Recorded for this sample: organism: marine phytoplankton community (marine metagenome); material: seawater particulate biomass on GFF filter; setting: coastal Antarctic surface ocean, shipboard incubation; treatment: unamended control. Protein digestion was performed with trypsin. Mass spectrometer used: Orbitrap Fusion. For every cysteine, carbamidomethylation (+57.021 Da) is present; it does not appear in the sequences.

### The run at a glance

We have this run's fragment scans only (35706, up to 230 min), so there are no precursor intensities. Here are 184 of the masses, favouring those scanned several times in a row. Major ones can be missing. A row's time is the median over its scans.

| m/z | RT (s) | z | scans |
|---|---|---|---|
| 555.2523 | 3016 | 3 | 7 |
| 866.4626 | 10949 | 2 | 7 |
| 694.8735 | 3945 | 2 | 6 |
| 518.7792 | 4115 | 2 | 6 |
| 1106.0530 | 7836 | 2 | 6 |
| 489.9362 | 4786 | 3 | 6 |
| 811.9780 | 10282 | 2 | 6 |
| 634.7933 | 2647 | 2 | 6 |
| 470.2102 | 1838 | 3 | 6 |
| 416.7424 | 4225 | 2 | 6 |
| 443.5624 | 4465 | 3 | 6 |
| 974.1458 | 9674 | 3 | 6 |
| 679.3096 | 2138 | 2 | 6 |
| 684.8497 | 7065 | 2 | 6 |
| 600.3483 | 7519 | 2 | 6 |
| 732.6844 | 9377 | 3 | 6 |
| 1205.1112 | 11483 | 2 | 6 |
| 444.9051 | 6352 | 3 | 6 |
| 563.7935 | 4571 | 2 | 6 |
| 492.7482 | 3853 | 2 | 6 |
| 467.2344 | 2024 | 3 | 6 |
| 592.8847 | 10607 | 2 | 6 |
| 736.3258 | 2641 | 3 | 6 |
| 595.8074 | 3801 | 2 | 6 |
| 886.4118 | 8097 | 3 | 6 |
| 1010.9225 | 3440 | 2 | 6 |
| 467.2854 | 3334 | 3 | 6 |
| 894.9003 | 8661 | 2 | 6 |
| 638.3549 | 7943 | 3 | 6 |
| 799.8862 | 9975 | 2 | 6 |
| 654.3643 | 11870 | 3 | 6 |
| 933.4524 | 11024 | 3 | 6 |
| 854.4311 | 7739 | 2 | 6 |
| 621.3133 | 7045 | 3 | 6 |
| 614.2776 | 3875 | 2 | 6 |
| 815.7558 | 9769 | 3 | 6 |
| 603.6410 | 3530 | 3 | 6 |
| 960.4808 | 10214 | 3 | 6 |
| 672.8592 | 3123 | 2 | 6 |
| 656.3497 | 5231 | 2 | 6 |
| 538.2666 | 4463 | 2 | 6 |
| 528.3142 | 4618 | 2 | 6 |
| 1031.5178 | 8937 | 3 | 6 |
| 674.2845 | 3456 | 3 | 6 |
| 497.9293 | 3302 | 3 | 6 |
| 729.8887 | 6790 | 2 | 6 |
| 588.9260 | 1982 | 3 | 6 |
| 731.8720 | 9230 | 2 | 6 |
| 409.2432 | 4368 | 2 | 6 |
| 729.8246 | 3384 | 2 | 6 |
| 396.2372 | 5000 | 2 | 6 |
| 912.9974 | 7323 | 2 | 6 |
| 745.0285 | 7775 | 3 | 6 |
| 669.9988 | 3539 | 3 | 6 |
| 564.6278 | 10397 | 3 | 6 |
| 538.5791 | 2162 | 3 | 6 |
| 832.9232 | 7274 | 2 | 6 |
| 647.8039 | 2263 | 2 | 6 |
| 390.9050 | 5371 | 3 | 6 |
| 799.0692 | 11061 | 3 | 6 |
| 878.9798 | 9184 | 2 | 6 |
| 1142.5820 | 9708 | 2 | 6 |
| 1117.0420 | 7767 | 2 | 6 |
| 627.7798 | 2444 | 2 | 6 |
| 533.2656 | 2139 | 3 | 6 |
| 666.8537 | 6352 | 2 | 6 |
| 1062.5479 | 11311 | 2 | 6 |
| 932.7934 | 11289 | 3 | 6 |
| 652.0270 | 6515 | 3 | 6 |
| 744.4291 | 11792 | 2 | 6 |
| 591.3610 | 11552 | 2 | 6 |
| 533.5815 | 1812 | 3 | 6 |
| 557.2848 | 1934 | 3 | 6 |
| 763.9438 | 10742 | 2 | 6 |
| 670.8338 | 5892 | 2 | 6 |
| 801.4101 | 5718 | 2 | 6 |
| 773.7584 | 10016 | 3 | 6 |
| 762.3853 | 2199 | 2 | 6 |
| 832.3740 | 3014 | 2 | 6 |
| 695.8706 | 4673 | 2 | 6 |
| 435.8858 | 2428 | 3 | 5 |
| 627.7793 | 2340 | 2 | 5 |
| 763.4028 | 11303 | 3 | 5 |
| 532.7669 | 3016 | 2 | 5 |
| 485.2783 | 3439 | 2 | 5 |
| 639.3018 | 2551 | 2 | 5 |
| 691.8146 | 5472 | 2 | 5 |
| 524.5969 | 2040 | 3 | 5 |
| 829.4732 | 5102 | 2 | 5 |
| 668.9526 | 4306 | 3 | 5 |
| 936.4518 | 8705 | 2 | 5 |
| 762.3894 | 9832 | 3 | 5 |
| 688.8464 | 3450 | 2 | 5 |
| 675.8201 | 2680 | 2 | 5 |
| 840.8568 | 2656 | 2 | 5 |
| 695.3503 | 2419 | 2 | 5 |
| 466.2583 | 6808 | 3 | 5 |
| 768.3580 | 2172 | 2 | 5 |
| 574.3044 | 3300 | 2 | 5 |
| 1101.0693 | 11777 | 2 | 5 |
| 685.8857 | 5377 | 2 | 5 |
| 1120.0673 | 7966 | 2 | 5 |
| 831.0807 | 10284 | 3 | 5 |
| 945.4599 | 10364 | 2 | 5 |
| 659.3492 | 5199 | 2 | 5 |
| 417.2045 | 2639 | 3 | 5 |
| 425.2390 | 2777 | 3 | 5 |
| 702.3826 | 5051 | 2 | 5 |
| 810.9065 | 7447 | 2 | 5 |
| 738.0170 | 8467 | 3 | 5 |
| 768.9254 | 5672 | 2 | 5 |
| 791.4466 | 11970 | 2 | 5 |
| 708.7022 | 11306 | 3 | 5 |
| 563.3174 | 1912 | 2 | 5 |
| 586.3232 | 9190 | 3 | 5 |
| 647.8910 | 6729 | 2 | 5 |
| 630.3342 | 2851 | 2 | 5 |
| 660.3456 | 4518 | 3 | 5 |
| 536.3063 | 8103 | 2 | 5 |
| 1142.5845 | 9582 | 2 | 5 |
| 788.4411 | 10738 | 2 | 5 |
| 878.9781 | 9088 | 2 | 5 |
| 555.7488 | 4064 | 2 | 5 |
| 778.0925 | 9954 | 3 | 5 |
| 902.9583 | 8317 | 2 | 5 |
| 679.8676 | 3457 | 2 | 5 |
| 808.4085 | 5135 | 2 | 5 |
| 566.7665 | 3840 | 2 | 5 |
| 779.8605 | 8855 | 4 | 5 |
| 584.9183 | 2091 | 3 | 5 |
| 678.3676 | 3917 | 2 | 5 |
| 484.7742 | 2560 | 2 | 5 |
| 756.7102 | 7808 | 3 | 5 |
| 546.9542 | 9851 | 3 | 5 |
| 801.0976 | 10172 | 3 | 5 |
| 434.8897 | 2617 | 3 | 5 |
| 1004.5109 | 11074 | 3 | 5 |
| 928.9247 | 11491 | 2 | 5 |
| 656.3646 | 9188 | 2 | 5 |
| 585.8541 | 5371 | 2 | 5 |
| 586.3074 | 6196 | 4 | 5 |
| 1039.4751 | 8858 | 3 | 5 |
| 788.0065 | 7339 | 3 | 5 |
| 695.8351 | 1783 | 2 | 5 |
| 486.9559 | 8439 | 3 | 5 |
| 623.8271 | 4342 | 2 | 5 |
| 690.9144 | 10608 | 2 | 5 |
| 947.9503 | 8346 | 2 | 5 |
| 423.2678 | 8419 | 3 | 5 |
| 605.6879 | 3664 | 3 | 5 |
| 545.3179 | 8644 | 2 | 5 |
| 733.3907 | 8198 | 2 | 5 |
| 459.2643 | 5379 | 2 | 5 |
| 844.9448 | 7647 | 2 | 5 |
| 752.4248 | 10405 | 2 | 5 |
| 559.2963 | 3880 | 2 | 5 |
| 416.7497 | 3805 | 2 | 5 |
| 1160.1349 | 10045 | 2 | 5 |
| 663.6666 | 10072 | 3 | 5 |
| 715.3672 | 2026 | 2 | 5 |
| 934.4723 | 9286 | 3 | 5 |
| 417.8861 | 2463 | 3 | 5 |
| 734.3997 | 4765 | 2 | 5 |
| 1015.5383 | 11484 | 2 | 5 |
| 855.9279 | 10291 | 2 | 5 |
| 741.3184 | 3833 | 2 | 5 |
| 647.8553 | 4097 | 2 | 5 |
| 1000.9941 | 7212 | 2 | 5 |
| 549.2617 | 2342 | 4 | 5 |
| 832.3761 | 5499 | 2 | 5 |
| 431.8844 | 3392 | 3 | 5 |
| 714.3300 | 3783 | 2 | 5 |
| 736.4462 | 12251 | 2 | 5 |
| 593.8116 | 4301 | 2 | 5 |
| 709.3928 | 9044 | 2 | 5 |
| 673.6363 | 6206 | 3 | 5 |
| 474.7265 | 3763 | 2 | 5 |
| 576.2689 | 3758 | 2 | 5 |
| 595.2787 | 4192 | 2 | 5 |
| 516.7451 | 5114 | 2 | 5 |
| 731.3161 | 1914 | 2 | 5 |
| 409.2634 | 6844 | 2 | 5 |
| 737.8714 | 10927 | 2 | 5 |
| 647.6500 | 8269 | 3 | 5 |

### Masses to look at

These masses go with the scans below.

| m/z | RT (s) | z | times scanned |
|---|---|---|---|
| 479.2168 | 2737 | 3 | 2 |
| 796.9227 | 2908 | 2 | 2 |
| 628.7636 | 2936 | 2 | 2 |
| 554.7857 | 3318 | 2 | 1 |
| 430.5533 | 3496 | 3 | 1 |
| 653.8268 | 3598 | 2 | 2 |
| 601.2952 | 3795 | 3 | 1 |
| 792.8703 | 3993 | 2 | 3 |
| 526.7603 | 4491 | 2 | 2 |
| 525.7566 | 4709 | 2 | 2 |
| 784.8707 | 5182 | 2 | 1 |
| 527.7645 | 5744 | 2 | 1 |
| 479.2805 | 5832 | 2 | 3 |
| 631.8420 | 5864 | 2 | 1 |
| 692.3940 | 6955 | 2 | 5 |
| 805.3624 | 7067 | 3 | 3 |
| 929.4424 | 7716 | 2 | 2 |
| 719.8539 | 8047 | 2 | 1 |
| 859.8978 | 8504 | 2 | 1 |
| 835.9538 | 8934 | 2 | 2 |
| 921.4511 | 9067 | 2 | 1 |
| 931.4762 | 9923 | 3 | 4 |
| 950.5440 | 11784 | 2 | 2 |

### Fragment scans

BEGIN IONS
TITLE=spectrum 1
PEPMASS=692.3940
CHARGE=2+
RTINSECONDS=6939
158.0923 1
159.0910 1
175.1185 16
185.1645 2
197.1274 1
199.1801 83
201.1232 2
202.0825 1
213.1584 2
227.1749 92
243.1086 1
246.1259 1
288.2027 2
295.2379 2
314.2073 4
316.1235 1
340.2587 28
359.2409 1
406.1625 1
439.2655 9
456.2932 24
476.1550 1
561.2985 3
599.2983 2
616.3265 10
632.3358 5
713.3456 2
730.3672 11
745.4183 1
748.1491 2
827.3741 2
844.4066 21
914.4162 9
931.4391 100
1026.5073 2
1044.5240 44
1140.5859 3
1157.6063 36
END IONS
Interpretation: LILISNNCPALR
Confidence: 99%
Ions assigned: y8 931.4391, b2 227.1749, a2 199.1801, y9 1044.5240, y10 1157.6063, b3 340.2587, y4 456.2932, y7 844.4066, y1 175.1185, y6 730.3672, y5 616.3265, y8-17 914.4162, y4-17 439.2655, int(LIS) 314.2073, y10-17 1140.5859, int(IS) 201.1232, y7-17 827.3741, y2 288.2027, y5-17 599.2983, y9-18 1026.5073, y6-17 713.3456, int(SN) 202.0825, int(SNN) 316.1235, y3 359.2409, int(SNNC) 476.1550, y1-17 158.0923

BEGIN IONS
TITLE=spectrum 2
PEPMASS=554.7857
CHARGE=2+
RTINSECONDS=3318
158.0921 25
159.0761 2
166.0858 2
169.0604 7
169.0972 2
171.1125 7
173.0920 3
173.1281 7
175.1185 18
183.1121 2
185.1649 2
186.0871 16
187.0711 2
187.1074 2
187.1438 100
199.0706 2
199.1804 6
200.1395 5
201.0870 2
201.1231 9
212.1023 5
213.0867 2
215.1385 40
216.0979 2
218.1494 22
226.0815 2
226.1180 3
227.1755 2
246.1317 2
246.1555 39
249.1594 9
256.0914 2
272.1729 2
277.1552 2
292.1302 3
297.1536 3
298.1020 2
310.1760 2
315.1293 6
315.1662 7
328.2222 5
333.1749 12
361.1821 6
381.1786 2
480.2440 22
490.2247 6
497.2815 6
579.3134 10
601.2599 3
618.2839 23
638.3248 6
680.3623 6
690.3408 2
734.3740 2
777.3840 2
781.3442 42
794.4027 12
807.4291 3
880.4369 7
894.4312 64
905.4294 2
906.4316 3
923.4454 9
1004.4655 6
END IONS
Interpretation: TILYQEDAR
Confidence: 99%
Ions assigned: a2 187.1438, y7 894.4312, y6 781.3442, b2 215.1385, y2 246.1555, y1-17 158.0921, y5 618.2839, y1 175.1185, int(LY-28) 249.1594, y4 490.2247, int(IL-28) 199.1804, y3 361.1821, b3 328.2222, y5-17 601.2599, int(YQ) 292.1302, int(LY) 277.1552, int(DA) 187.0711, int(DA-28) 159.0761, int(IL) 227.1755
Further peaks fit a co-eluting peptide: NPTNTVFDAK, charge 2, m/z 553.78; its peaks: b2 212.1023, y2 218.1494, y3 333.1749, y4 480.2440, y5 579.3134, y6 680.3623, y7 794.4027

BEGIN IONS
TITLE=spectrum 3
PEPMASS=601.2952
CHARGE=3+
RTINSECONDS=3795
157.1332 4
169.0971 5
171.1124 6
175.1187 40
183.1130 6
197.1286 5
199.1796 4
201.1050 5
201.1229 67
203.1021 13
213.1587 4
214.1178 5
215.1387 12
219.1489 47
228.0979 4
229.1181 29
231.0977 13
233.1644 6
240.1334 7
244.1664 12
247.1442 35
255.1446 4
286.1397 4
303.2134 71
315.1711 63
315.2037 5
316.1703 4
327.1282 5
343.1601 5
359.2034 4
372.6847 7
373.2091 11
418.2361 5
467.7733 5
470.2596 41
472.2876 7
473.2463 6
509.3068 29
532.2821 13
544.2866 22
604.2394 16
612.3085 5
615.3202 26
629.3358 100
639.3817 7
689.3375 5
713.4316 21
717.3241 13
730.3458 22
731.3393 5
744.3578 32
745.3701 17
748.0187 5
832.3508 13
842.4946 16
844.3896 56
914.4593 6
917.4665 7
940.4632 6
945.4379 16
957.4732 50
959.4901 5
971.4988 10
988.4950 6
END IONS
Interpretation: DLIKEECGIDPNDKR
Confidence: 99%
Ions assigned: y5 629.3358, y2 303.2134, a2 201.1229, y5^2+ 315.1711, y1 175.1187, y6 744.3578, b2 229.1181, b8 945.4379, y4 532.2821, y6^2+ 372.6847, int(GI) 171.1124, y8 914.4593, y5-17 612.3085, int(DPN) 327.1282, y3 418.2361, int(GID) 286.1397

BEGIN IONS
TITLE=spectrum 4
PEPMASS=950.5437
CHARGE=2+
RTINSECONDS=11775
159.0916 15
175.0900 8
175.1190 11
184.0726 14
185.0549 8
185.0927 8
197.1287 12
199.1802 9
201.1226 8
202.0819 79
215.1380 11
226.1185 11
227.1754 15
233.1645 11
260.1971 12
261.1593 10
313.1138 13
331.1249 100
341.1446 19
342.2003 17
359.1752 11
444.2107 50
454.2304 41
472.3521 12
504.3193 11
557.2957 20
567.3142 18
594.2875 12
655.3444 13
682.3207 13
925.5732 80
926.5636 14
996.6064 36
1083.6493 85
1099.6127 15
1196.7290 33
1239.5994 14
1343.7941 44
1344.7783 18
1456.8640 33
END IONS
Interpretation: NSEILFISAPENILVLK
Confidence: 99%
Ions assigned: b3 331.1249, y10 1083.6493, y8 925.5732, b2 202.0819, b4 444.2107, y12 1343.7941, int(PENI) 454.2304, y9 996.6064, y11 1196.7290, y13 1456.8640, b5 557.2957, int(PEN) 341.1446, int(PENIL) 567.3142, int(IL) 227.1754, b2-18 184.0726, b3-18 313.1138, y2 260.1971, y4 472.3521, int(LF-28) 233.1645, int(LF) 261.1593, int(IL-28) 199.1802, int(IS) 201.1226, b2-17 185.0549

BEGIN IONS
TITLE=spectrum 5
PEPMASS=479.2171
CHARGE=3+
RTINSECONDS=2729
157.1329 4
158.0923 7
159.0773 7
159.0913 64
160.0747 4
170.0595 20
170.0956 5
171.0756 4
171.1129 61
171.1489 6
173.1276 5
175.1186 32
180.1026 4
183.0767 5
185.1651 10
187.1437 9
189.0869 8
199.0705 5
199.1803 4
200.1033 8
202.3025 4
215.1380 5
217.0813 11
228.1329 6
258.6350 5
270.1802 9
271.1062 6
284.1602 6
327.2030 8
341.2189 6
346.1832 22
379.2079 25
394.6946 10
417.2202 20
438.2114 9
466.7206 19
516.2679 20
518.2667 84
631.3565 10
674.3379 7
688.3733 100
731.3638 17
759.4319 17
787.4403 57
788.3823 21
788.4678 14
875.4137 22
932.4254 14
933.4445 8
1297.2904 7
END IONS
Interpretation: WTDTGSGGGTHGFR
Confidence: 99%
Ions assigned: imm W 159.0913, y1 175.1186, y3 379.2079, y9 875.4137, y8 788.3823, y4 516.2679, y10^2+ 466.7206, y7 731.3638, y10 932.4254, y8^2+ 394.6946, y9^2+ 438.2114, y6 674.3379, y1-17 158.0923, y4^2+ 258.6350

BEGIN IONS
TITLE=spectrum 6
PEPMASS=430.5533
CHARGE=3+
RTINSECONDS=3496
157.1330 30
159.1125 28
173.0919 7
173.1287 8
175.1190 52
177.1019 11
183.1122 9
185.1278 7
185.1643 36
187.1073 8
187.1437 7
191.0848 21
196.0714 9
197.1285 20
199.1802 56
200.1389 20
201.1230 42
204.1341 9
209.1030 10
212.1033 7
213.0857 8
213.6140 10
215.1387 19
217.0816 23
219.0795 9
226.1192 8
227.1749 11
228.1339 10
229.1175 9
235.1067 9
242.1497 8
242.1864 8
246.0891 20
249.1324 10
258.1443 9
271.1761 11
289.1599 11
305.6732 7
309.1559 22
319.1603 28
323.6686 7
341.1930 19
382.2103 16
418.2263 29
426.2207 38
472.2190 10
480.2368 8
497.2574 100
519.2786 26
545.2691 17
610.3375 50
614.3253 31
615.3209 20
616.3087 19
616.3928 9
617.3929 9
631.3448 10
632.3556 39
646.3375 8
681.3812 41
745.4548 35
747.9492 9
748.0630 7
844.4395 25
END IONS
Interpretation: M[Oxidation]AGGIYAIAHNR
Confidence: 99%
Ions assigned: y4 497.2574, y1 175.1190, y5 610.3375, y6 681.3812, y3 426.2207, y7 844.4395, a2 191.0848, y6^2+ 341.1930, b7-64 616.3087, b6-64 545.2691, b5-64 382.2103, y2 289.1599, y4^2+ 249.1324, int(GGI) 228.1339, y3^2+ 213.6140, b2 219.0795, y5^2+ 305.6732, b3-64 212.1033

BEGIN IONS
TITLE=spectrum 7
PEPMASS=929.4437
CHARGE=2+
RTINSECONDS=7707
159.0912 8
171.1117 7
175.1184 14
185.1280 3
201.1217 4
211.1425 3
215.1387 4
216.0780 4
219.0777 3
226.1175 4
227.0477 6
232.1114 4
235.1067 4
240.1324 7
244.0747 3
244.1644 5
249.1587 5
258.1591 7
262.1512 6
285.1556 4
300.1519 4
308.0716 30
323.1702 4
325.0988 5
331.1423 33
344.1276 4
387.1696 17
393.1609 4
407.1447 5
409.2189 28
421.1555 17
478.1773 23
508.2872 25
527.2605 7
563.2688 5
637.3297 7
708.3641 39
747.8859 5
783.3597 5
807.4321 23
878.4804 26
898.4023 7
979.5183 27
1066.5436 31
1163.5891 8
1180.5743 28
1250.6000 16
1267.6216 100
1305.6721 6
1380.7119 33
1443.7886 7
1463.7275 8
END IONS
Interpretation: AVCM[Oxidation]ISNSTAVAEVFSR
Confidence: 75%
Ions assigned: y12 1267.6216, y6 708.3641, y13 1380.7119, b3 331.1423, y10 1066.5436, int(CM[Oxidation]) 308.0716, y3 409.2189, y9 979.5183, y8 878.4804, y4 508.2872, b4 478.1773, y7 807.4321, int(CM[Oxidation]I) 421.1555, y12-17 1250.6000, y1 175.1184, b2 171.1117, b5-64 527.2605, y5 637.3297, y2 262.1512, int(IS) 201.1217, int(VAE) 300.1519, int(FS) 235.1067

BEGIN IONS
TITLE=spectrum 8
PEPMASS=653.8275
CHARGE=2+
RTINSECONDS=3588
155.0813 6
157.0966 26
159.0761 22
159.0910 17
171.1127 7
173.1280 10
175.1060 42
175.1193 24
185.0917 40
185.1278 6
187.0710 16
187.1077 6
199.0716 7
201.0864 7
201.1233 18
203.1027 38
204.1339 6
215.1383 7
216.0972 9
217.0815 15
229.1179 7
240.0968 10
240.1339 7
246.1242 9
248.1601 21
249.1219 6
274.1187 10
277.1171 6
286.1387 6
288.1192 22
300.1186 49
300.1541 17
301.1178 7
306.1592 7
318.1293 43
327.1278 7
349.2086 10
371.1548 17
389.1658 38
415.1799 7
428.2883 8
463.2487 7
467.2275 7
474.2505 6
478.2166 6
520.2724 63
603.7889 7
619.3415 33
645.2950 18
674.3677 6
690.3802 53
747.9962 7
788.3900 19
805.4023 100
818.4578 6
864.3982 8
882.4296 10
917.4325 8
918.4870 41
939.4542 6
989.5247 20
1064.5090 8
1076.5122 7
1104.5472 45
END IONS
Interpretation: TTDALDAVGNTTK
Confidence: 99%
Ions assigned: y8 805.4023, y5 520.2724, y7 690.3802, b3-18 300.1186, y11 1104.5472, b3 318.1293, a2 175.1060, y9 918.4870, b2-18 185.0917, b2 203.1027, b4 389.1658, y6 619.3415, int(VG) 157.0966, int(TDA) 288.1192, int(DA-28) 159.0761, y2 248.1601, y10 989.5247, int(LD-28) 201.1233, int(DAL) 300.1541, b4-18 371.1548, int(DA) 187.0710, int(TD) 217.0815, y3 349.2086, int(NT) 216.0972, int(AV) 171.1127, y4 463.2487, int(DALD) 415.1799, int(LD) 229.1179, int(TD-18) 199.0716, int(DAV) 286.1387, int(AL) 185.1278

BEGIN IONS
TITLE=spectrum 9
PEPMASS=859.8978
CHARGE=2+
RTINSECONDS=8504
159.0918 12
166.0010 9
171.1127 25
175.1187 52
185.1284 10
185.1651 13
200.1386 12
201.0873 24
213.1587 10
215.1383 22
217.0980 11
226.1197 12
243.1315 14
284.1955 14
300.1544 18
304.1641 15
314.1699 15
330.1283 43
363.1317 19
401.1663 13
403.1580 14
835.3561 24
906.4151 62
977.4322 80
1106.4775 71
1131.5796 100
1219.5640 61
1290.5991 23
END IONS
Interpretation: VAEEALEAAEECLER
Confidence: 99%
Ions assigned: y8 977.4322, y9 1106.4775, y10 1219.5640, y1 175.1187, int(AEE) 330.1283, b2 171.1127, y6 835.3561, int(AE) 201.0873, y11 1290.5991, int(LE-28) 215.1383, b3 300.1544, int(EAL) 314.1699, y2 304.1641, int(LE) 243.1315, int(AEEA) 401.1663, int(AL) 185.1284

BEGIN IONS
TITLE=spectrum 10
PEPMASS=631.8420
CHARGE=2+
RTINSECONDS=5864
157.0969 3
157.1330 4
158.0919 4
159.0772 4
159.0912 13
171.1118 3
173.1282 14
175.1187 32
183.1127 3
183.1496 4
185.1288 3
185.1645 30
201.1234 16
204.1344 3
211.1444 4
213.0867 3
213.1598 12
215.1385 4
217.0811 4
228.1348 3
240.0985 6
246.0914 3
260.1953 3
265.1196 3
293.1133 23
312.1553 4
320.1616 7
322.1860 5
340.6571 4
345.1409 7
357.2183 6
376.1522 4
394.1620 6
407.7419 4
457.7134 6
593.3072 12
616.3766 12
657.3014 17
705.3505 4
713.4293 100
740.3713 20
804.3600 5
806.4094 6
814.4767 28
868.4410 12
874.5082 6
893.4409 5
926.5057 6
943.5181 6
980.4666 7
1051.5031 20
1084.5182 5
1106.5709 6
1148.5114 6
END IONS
Interpretation: GVYETPGGTILR
Confidence: 50%
Alternative assignments: GVYETPGGTLLR (prob. 50%)
Ions assigned for the leading candidate: y7 713.4293, y1 175.1187, y8 814.4767, y6 616.3766, b3 320.1616, y9 943.5181, int(YET) 394.1620, y7^2+ 357.2183, y1-17 158.0919, int(YET-18) 376.1522, y8^2+ 407.7419, b2 157.0969

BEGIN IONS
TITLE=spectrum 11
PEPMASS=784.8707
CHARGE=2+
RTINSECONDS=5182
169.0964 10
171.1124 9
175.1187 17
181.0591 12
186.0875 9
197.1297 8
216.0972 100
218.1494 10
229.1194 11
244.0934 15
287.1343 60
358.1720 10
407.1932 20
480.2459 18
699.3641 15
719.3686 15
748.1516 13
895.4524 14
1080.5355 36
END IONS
Interpretation: SQAAMNATNTVFDAK
Confidence: 99%
Ions assigned: b2 216.0972, b3 287.1343, y10 1080.5355, y4 480.2459, y8 895.4524, b4 358.1720, y2 218.1494, int(NA) 186.0875

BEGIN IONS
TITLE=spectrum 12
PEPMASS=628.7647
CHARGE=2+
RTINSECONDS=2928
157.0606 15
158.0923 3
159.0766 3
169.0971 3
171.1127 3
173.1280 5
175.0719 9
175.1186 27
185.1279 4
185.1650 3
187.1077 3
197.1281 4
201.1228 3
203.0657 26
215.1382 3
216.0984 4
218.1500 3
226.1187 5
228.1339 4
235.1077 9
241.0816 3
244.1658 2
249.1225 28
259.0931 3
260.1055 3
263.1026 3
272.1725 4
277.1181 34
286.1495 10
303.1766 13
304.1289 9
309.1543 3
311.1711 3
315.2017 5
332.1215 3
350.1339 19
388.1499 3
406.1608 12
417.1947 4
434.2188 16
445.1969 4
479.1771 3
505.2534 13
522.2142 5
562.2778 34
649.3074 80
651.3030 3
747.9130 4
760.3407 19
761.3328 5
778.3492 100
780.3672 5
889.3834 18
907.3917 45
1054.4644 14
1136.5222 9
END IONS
Interpretation: SDFEESGAMQR
Confidence: 99%
Ions assigned: y7 778.3492, y6 649.3074, y8 907.3917, int(FE) 277.1181, y5 562.2778, int(FE-28) 249.1225, y1 175.1186, b2 203.0657, b3 350.1339, y7-18 760.3407, y8-18 889.3834, y3 434.2188, y9 1054.4644, y2 303.1766, y4 505.2534, int(FEE) 406.1608, y2-17 286.1495, int(DF-28) 235.1077, a2 175.0719, y3-17 417.1947, y8-18^2+ 445.1969, int(SGA) 216.0984, int(EE-18) 241.0816, b4 479.1771, int(MQ) 260.1055, b3-18 332.1215, int(EE) 259.0931, int(FEE-18) 388.1499, y1-17 158.0923, int(DF) 263.1026

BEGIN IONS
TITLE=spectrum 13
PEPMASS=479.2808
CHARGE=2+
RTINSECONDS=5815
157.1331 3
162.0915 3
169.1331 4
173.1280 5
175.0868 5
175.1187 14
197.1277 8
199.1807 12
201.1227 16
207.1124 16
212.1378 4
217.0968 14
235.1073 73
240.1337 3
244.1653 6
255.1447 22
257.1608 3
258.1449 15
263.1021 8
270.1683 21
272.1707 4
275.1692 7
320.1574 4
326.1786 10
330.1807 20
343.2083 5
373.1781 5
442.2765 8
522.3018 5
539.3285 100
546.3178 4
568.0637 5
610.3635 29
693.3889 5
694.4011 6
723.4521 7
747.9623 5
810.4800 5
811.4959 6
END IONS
Interpretation: FSLAPVAPR
Confidence: 99%
Ions assigned: y5 539.3285, b2 235.1073, y6 610.3635, y2-17 255.1447, y5^2+ 270.1683, b3-18 330.1807, a2 207.1124, int(SL) 201.1227, b2-18 217.0968, y1 175.1187, y3-17 326.1786, int(PV) 197.1277, y4 442.2765, y7 723.4521, y5-17 522.3018, y3 343.2083, int(SL-28) 173.1280, y8 810.4800, y2 272.1707, int(PV-28) 169.1331

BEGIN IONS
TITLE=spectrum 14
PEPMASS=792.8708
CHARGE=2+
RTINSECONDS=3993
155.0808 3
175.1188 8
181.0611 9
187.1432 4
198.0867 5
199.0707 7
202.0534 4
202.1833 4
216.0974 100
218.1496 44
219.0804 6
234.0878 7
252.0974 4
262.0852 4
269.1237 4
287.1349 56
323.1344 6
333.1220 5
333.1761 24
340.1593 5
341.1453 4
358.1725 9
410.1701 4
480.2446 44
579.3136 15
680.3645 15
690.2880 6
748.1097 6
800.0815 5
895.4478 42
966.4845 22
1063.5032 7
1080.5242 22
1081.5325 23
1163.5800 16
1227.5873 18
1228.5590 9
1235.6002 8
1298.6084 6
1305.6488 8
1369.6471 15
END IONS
Against scan 11, the neutral mass is about 16.00 Da heavier. The peaks in common include that scan's b2, b3, b4, y2, y4, y8 and y10.
Interpretation: SQAAM[Oxidation]NATNTVFDAK
Confidence: 99%
Ions assigned: b2 216.0974, b3 287.1349, y2 218.1496, y4 480.2446, y8 895.4478, y3 333.1761, y10 iso1 1081.5325, y10 1080.5242, y9 966.4845, y6 680.3645, y13 1369.6471, y5 579.3136, b4 358.1725, y13-64 1305.6488, y10-17 1063.5032, b2-17 199.0707, int(AM[Oxidation]) 219.0804, y12 1298.6084, b7 690.2880, int(AM[Oxidation]N) 333.1220, b2-18 198.0867, b4-18 340.1593, b4-17 341.1453, int(M[Oxidation]N) 262.0852, b3-18 269.1237

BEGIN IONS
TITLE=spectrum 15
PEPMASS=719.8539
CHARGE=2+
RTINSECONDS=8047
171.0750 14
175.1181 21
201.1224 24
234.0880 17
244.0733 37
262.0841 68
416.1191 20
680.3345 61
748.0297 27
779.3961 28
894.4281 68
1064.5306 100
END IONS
Interpretation: CTIGLDVAASEFR
Confidence: 99%
Ions assigned: y10 1064.5306, b2 262.0841, y8 894.4281, y6 680.3345, b2-18 244.0733, y7 779.3961, y1 175.1181, a2 234.0880

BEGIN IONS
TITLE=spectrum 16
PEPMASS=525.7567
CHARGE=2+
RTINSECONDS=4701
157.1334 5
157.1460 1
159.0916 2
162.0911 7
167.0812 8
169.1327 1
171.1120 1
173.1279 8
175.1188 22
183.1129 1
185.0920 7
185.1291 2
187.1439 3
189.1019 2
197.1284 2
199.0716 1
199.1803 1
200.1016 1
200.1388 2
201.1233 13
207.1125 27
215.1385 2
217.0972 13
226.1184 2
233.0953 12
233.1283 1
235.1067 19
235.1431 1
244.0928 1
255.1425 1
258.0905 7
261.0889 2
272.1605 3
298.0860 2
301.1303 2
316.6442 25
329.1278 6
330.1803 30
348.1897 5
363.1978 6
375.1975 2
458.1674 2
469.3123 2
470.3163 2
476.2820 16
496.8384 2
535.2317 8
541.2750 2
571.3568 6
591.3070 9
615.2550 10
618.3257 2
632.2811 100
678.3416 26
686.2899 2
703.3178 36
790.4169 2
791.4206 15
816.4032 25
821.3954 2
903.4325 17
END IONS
Interpretation: FSLAPCAER
Confidence: 99%
Ions assigned: y5 632.2811, y6 703.3178, b3-18 330.1803, a2 207.1125, y7 816.4032, y5^2+ 316.6442, y1 175.1188, b2 235.1067, y8 903.4325, b2-18 217.0972, int(SL) 201.1233, y5-17 615.2550, int(SL-28) 173.1279, y4 535.2317, int(PC) 258.0905, int(APC) 329.1278, int(LA-28) 157.1334, b3 348.1897, int(SLA) 272.1605, y3 375.1975, int(LA) 185.1291, int(PCAE) 458.1674, y6-17 686.2899, int(SL-18) 183.1129

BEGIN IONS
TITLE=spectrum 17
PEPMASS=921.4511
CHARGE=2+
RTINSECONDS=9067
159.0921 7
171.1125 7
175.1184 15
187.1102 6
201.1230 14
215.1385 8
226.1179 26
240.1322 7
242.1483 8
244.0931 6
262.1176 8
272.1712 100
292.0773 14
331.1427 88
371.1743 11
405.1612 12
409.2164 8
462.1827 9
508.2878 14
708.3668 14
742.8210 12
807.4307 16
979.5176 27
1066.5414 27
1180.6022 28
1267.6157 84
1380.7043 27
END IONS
Interpretation: AVCMISNSTAVAEVFSR
Confidence: 75%
Ions assigned: b3 331.1427, y12 1267.6157, y11 1180.6022, y10 1066.5414, y13 1380.7043, y9 979.5176, y7 807.4307, y1 175.1184, y4 508.2878, int(CM) 292.0773, int(IS) 201.1230, y6 708.3668, int(CMI) 405.1612, b4 462.1827, y3 409.2164, int(AVA) 242.1483, b2 171.1125

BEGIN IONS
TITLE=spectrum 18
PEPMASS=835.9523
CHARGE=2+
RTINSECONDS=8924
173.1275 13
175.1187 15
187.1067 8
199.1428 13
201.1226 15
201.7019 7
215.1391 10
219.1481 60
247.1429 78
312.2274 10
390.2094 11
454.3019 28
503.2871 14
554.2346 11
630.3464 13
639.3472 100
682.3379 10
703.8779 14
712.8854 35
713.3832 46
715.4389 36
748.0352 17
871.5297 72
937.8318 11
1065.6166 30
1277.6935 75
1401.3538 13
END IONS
Interpretation: FVFPDGHGVIVLASGR
Confidence: 99%
Ions assigned: y13^2+ 639.3472, b2 247.1429, y13 1277.6935, y9 871.5297, a2 219.1481, y14^2+ iso1 713.3832, y7 715.4389, y14^2+ 712.8854, y11 1065.6166, y1 175.1187, y5 503.2871, y14-18^2+ 703.8779, y13-18^2+ 630.3464, y4 390.2094, int(VIV) 312.2274

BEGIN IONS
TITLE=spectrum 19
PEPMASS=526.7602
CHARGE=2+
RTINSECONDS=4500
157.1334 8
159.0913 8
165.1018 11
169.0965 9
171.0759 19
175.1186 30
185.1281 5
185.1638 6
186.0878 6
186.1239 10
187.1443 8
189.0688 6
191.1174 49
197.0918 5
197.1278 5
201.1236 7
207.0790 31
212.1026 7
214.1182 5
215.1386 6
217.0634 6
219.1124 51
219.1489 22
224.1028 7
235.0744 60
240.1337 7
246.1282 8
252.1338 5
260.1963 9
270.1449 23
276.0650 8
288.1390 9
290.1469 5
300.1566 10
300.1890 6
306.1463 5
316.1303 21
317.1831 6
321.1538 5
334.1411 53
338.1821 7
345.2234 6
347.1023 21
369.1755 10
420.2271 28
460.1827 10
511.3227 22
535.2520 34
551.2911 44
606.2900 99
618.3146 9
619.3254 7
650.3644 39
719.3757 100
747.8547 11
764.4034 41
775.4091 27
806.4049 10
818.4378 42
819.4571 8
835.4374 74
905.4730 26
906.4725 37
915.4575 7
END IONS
Interpretation: M[Oxidation]SVLADCLK
Confidence: 99%
Ions assigned: y6 719.3757, y5 606.2900, b2 235.0744, b3 334.1411, y7 818.4378, y4 535.2520, a2 207.0790, y3 420.2271, y8 905.4730, b3-64 270.1449, int(ADC) 347.1023, b3-18 316.1303, b2-64 171.0759, int(LAD) 300.1566, int(LADC) 460.1827, y2 260.1963, b2-18 217.0634, int(SVL) 300.1890, a3 306.1463

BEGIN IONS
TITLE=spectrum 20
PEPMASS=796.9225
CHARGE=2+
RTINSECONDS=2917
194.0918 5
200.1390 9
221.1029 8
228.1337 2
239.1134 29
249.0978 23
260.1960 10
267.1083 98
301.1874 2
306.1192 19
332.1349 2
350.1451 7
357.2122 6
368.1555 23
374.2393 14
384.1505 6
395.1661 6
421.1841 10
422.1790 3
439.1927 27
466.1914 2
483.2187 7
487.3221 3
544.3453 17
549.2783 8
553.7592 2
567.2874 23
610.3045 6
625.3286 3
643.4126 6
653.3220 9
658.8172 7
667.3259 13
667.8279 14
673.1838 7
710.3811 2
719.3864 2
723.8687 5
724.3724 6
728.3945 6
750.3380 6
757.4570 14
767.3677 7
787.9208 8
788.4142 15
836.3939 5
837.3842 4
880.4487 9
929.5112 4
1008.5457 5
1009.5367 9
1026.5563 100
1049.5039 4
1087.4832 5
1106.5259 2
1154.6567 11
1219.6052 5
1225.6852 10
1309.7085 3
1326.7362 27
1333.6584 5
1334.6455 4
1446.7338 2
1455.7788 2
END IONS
Interpretation: HETAKPGDNVGLNIK
Confidence: 99%
Ions assigned: y10 1026.5563, b2 267.1083, a2 239.1134, y13 1326.7362, b4 439.1927, b2-18 249.0978, b5 567.2874, b3 368.1555, y5 544.3453, prec-17^2+ 788.4142, b13^2+ iso1 667.8279, y7 757.4570, y3 374.2393, b13^2+ 667.3259, y11 1154.6567, y12 1225.6852, y2 260.1960, b4-18 421.1841, int(AK) 200.1390, y10-17 1009.5367, b5-18 549.2783, prec-18^2+ 787.9208, int(PGDNV) 483.2187, b3-18 350.1451, b13-17^2+ 658.8172, y3-17 357.2122, b12^2+ 610.3045, int(PGDN) 384.1505, y6 643.4126, b14^2+ iso1 724.3724, y14^2+ 728.3945, b8 836.3939, b12 1219.6052, b13 1333.6584, b14^2+ 723.8687, y10-18 1008.5457, y9 929.5112, b10 1049.5039, y13-17 1309.7085, y4 487.3221, b14 1446.7338, b11 1106.5259, y14-18^2+ 719.3864, int(LN) 228.1337, int(TAK) 301.1874, y14 1455.7788, b11^2+ 553.7592

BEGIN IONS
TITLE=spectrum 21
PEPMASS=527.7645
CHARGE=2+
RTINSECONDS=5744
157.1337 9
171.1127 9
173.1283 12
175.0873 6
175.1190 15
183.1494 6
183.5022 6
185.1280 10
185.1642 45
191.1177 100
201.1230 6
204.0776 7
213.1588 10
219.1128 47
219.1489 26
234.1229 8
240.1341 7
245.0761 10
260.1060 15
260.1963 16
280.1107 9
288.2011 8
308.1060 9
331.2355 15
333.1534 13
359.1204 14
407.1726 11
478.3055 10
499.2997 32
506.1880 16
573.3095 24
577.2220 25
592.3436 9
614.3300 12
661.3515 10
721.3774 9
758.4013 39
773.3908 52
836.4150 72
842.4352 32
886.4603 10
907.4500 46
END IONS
Interpretation: FADENFAIK
Confidence: 99%
Ions assigned: a2 191.1177, y7 836.4150, b2 219.1128, y8 907.4500, b5 577.2220, y2 260.1963, int(DENF) 506.1880, y3 331.2355, int(DEN) 359.1204, int(NFA) 333.1534, int(DE) 245.0761, y4 478.3055, int(AI) 185.1280, y5 592.3436, int(AI-28) 157.1337, y6 721.3774

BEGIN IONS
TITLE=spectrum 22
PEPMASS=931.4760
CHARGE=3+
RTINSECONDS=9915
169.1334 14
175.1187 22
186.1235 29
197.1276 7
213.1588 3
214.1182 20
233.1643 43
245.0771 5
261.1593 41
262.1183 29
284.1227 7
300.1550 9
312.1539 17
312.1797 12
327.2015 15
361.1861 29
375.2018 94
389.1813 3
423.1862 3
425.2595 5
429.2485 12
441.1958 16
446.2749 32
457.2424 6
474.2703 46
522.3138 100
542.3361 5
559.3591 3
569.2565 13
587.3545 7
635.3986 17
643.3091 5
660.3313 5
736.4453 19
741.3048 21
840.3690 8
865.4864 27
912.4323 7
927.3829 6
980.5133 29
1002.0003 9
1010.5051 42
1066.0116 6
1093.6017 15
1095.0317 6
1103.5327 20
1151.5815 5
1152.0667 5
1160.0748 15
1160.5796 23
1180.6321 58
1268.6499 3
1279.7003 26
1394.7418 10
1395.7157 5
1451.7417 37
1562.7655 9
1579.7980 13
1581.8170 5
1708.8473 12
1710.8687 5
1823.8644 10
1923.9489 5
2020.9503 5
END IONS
Interpretation: IFNVIGEPVDEQGDVSLDETLPIHR
Confidence: 99%
Ions assigned: y4 522.3138, b3 375.2018, y10 1180.6321, b4 474.2703, a2 233.1643, y18^2+ 1010.5051, b2 261.1593, y13 1451.7417, a4 446.2749, int(FNV) 361.1861, int(FN) 262.1183, y8 980.5133, int(NV-28) 186.1235, y7 865.4864, y11 1279.7003, y21^2+ iso1 1160.5796, y1 175.1187, y20^2+ 1103.5327, int(NV) 214.1182, y6 736.4453, int(PVD) 312.1539, y5 635.3986, int(EPVD) 441.1958, int(NVI) 327.2015, y21^2+ 1160.0748, y9 1093.6017, int(PV-28) 169.1334, int(PVDEQ) 569.2565, y14 1579.7980, y15 1708.8473, y2 312.1797, y16 1823.8644, y14-17 1562.7655, int(IGE) 300.1550, int(PV) 197.1276, b5 587.3545, int(GEP) 284.1227, y16^2+ 912.4323, y19-18^2+ 1066.0116, b4-17 457.2424, int(DE) 245.0771, y3 425.2595, a5 559.3591, int(VI) 213.1588

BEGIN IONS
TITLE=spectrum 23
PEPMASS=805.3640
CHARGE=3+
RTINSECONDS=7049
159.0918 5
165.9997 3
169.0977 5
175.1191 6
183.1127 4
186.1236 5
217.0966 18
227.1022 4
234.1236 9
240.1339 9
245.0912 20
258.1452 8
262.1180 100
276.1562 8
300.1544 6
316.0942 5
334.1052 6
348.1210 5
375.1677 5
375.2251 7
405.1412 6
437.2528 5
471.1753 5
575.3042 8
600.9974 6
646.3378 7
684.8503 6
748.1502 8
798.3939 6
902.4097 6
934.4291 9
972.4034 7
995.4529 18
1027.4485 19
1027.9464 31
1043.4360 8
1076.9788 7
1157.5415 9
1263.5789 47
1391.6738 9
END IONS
Interpretation: FNVGEM[Oxidation]AEEKPEEDFAAEVEK
Confidence: 90%
Ions assigned: b2 262.1180, y11 1263.5789, y18^2+ iso1 1027.9464, b2-17 245.0912, y18^2+ 1027.4485, y18-64^2+ 995.4529, a2 234.1236, y12 1391.6738, y16^2+ 934.4291, y5 575.3042, y2-18 258.1452, y2 276.1562, y19^2+ 1076.9788, y3 375.2251, y6 646.3378, int(GEM[Oxidation]) 334.1052, int(AEV) 300.1544, int(PEED) 471.1753, int(EM[Oxidation]A) 348.1210, int(GEM[Oxidation]-18) 316.0942, int(PE) 227.1022

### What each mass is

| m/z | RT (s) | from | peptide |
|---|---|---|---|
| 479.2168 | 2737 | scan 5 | WTDTGSGGGTHGFR |
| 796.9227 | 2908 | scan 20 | HETAKPGDNVGLNIK |
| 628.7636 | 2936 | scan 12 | SDFEESGAMQR |
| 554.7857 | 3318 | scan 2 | TILYQEDAR |
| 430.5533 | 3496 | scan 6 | M[Oxidation]AGGIYAIAHNR |
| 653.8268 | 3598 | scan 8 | TTDALDAVGNTTK |
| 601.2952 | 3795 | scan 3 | DLIKEECGIDPNDKR |
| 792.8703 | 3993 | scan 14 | SQAAM[Oxidation]NATNTVFDAK |
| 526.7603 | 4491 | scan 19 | M[Oxidation]SVLADCLK |
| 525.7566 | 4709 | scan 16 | FSLAPCAER |
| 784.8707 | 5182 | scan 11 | SQAAMNATNTVFDAK |
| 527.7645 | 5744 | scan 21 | FADENFAIK |
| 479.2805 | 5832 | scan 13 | FSLAPVAPR |
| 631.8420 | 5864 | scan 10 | GVYETPGGTILR (I or L uncertain) |
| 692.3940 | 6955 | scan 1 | LILISNNCPALR |
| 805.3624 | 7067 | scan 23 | FNVGEM[Oxidation]AEEKPEEDFAAEVEK |
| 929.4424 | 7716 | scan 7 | AVCM[Oxidation]ISNSTAVAEVFSR (uncertain) |
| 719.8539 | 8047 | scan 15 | CTIGLDVAASEFR |
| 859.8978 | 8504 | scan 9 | VAEEALEAAEECLER |
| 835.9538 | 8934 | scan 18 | FVFPDGHGVIVLASGR |
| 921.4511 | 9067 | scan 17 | AVCMISNSTAVAEVFSR (uncertain) |
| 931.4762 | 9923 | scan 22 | IFNVIGEPVDEQGDVSLDETLPIHR |
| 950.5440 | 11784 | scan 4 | NSEILFISAPENILVLK |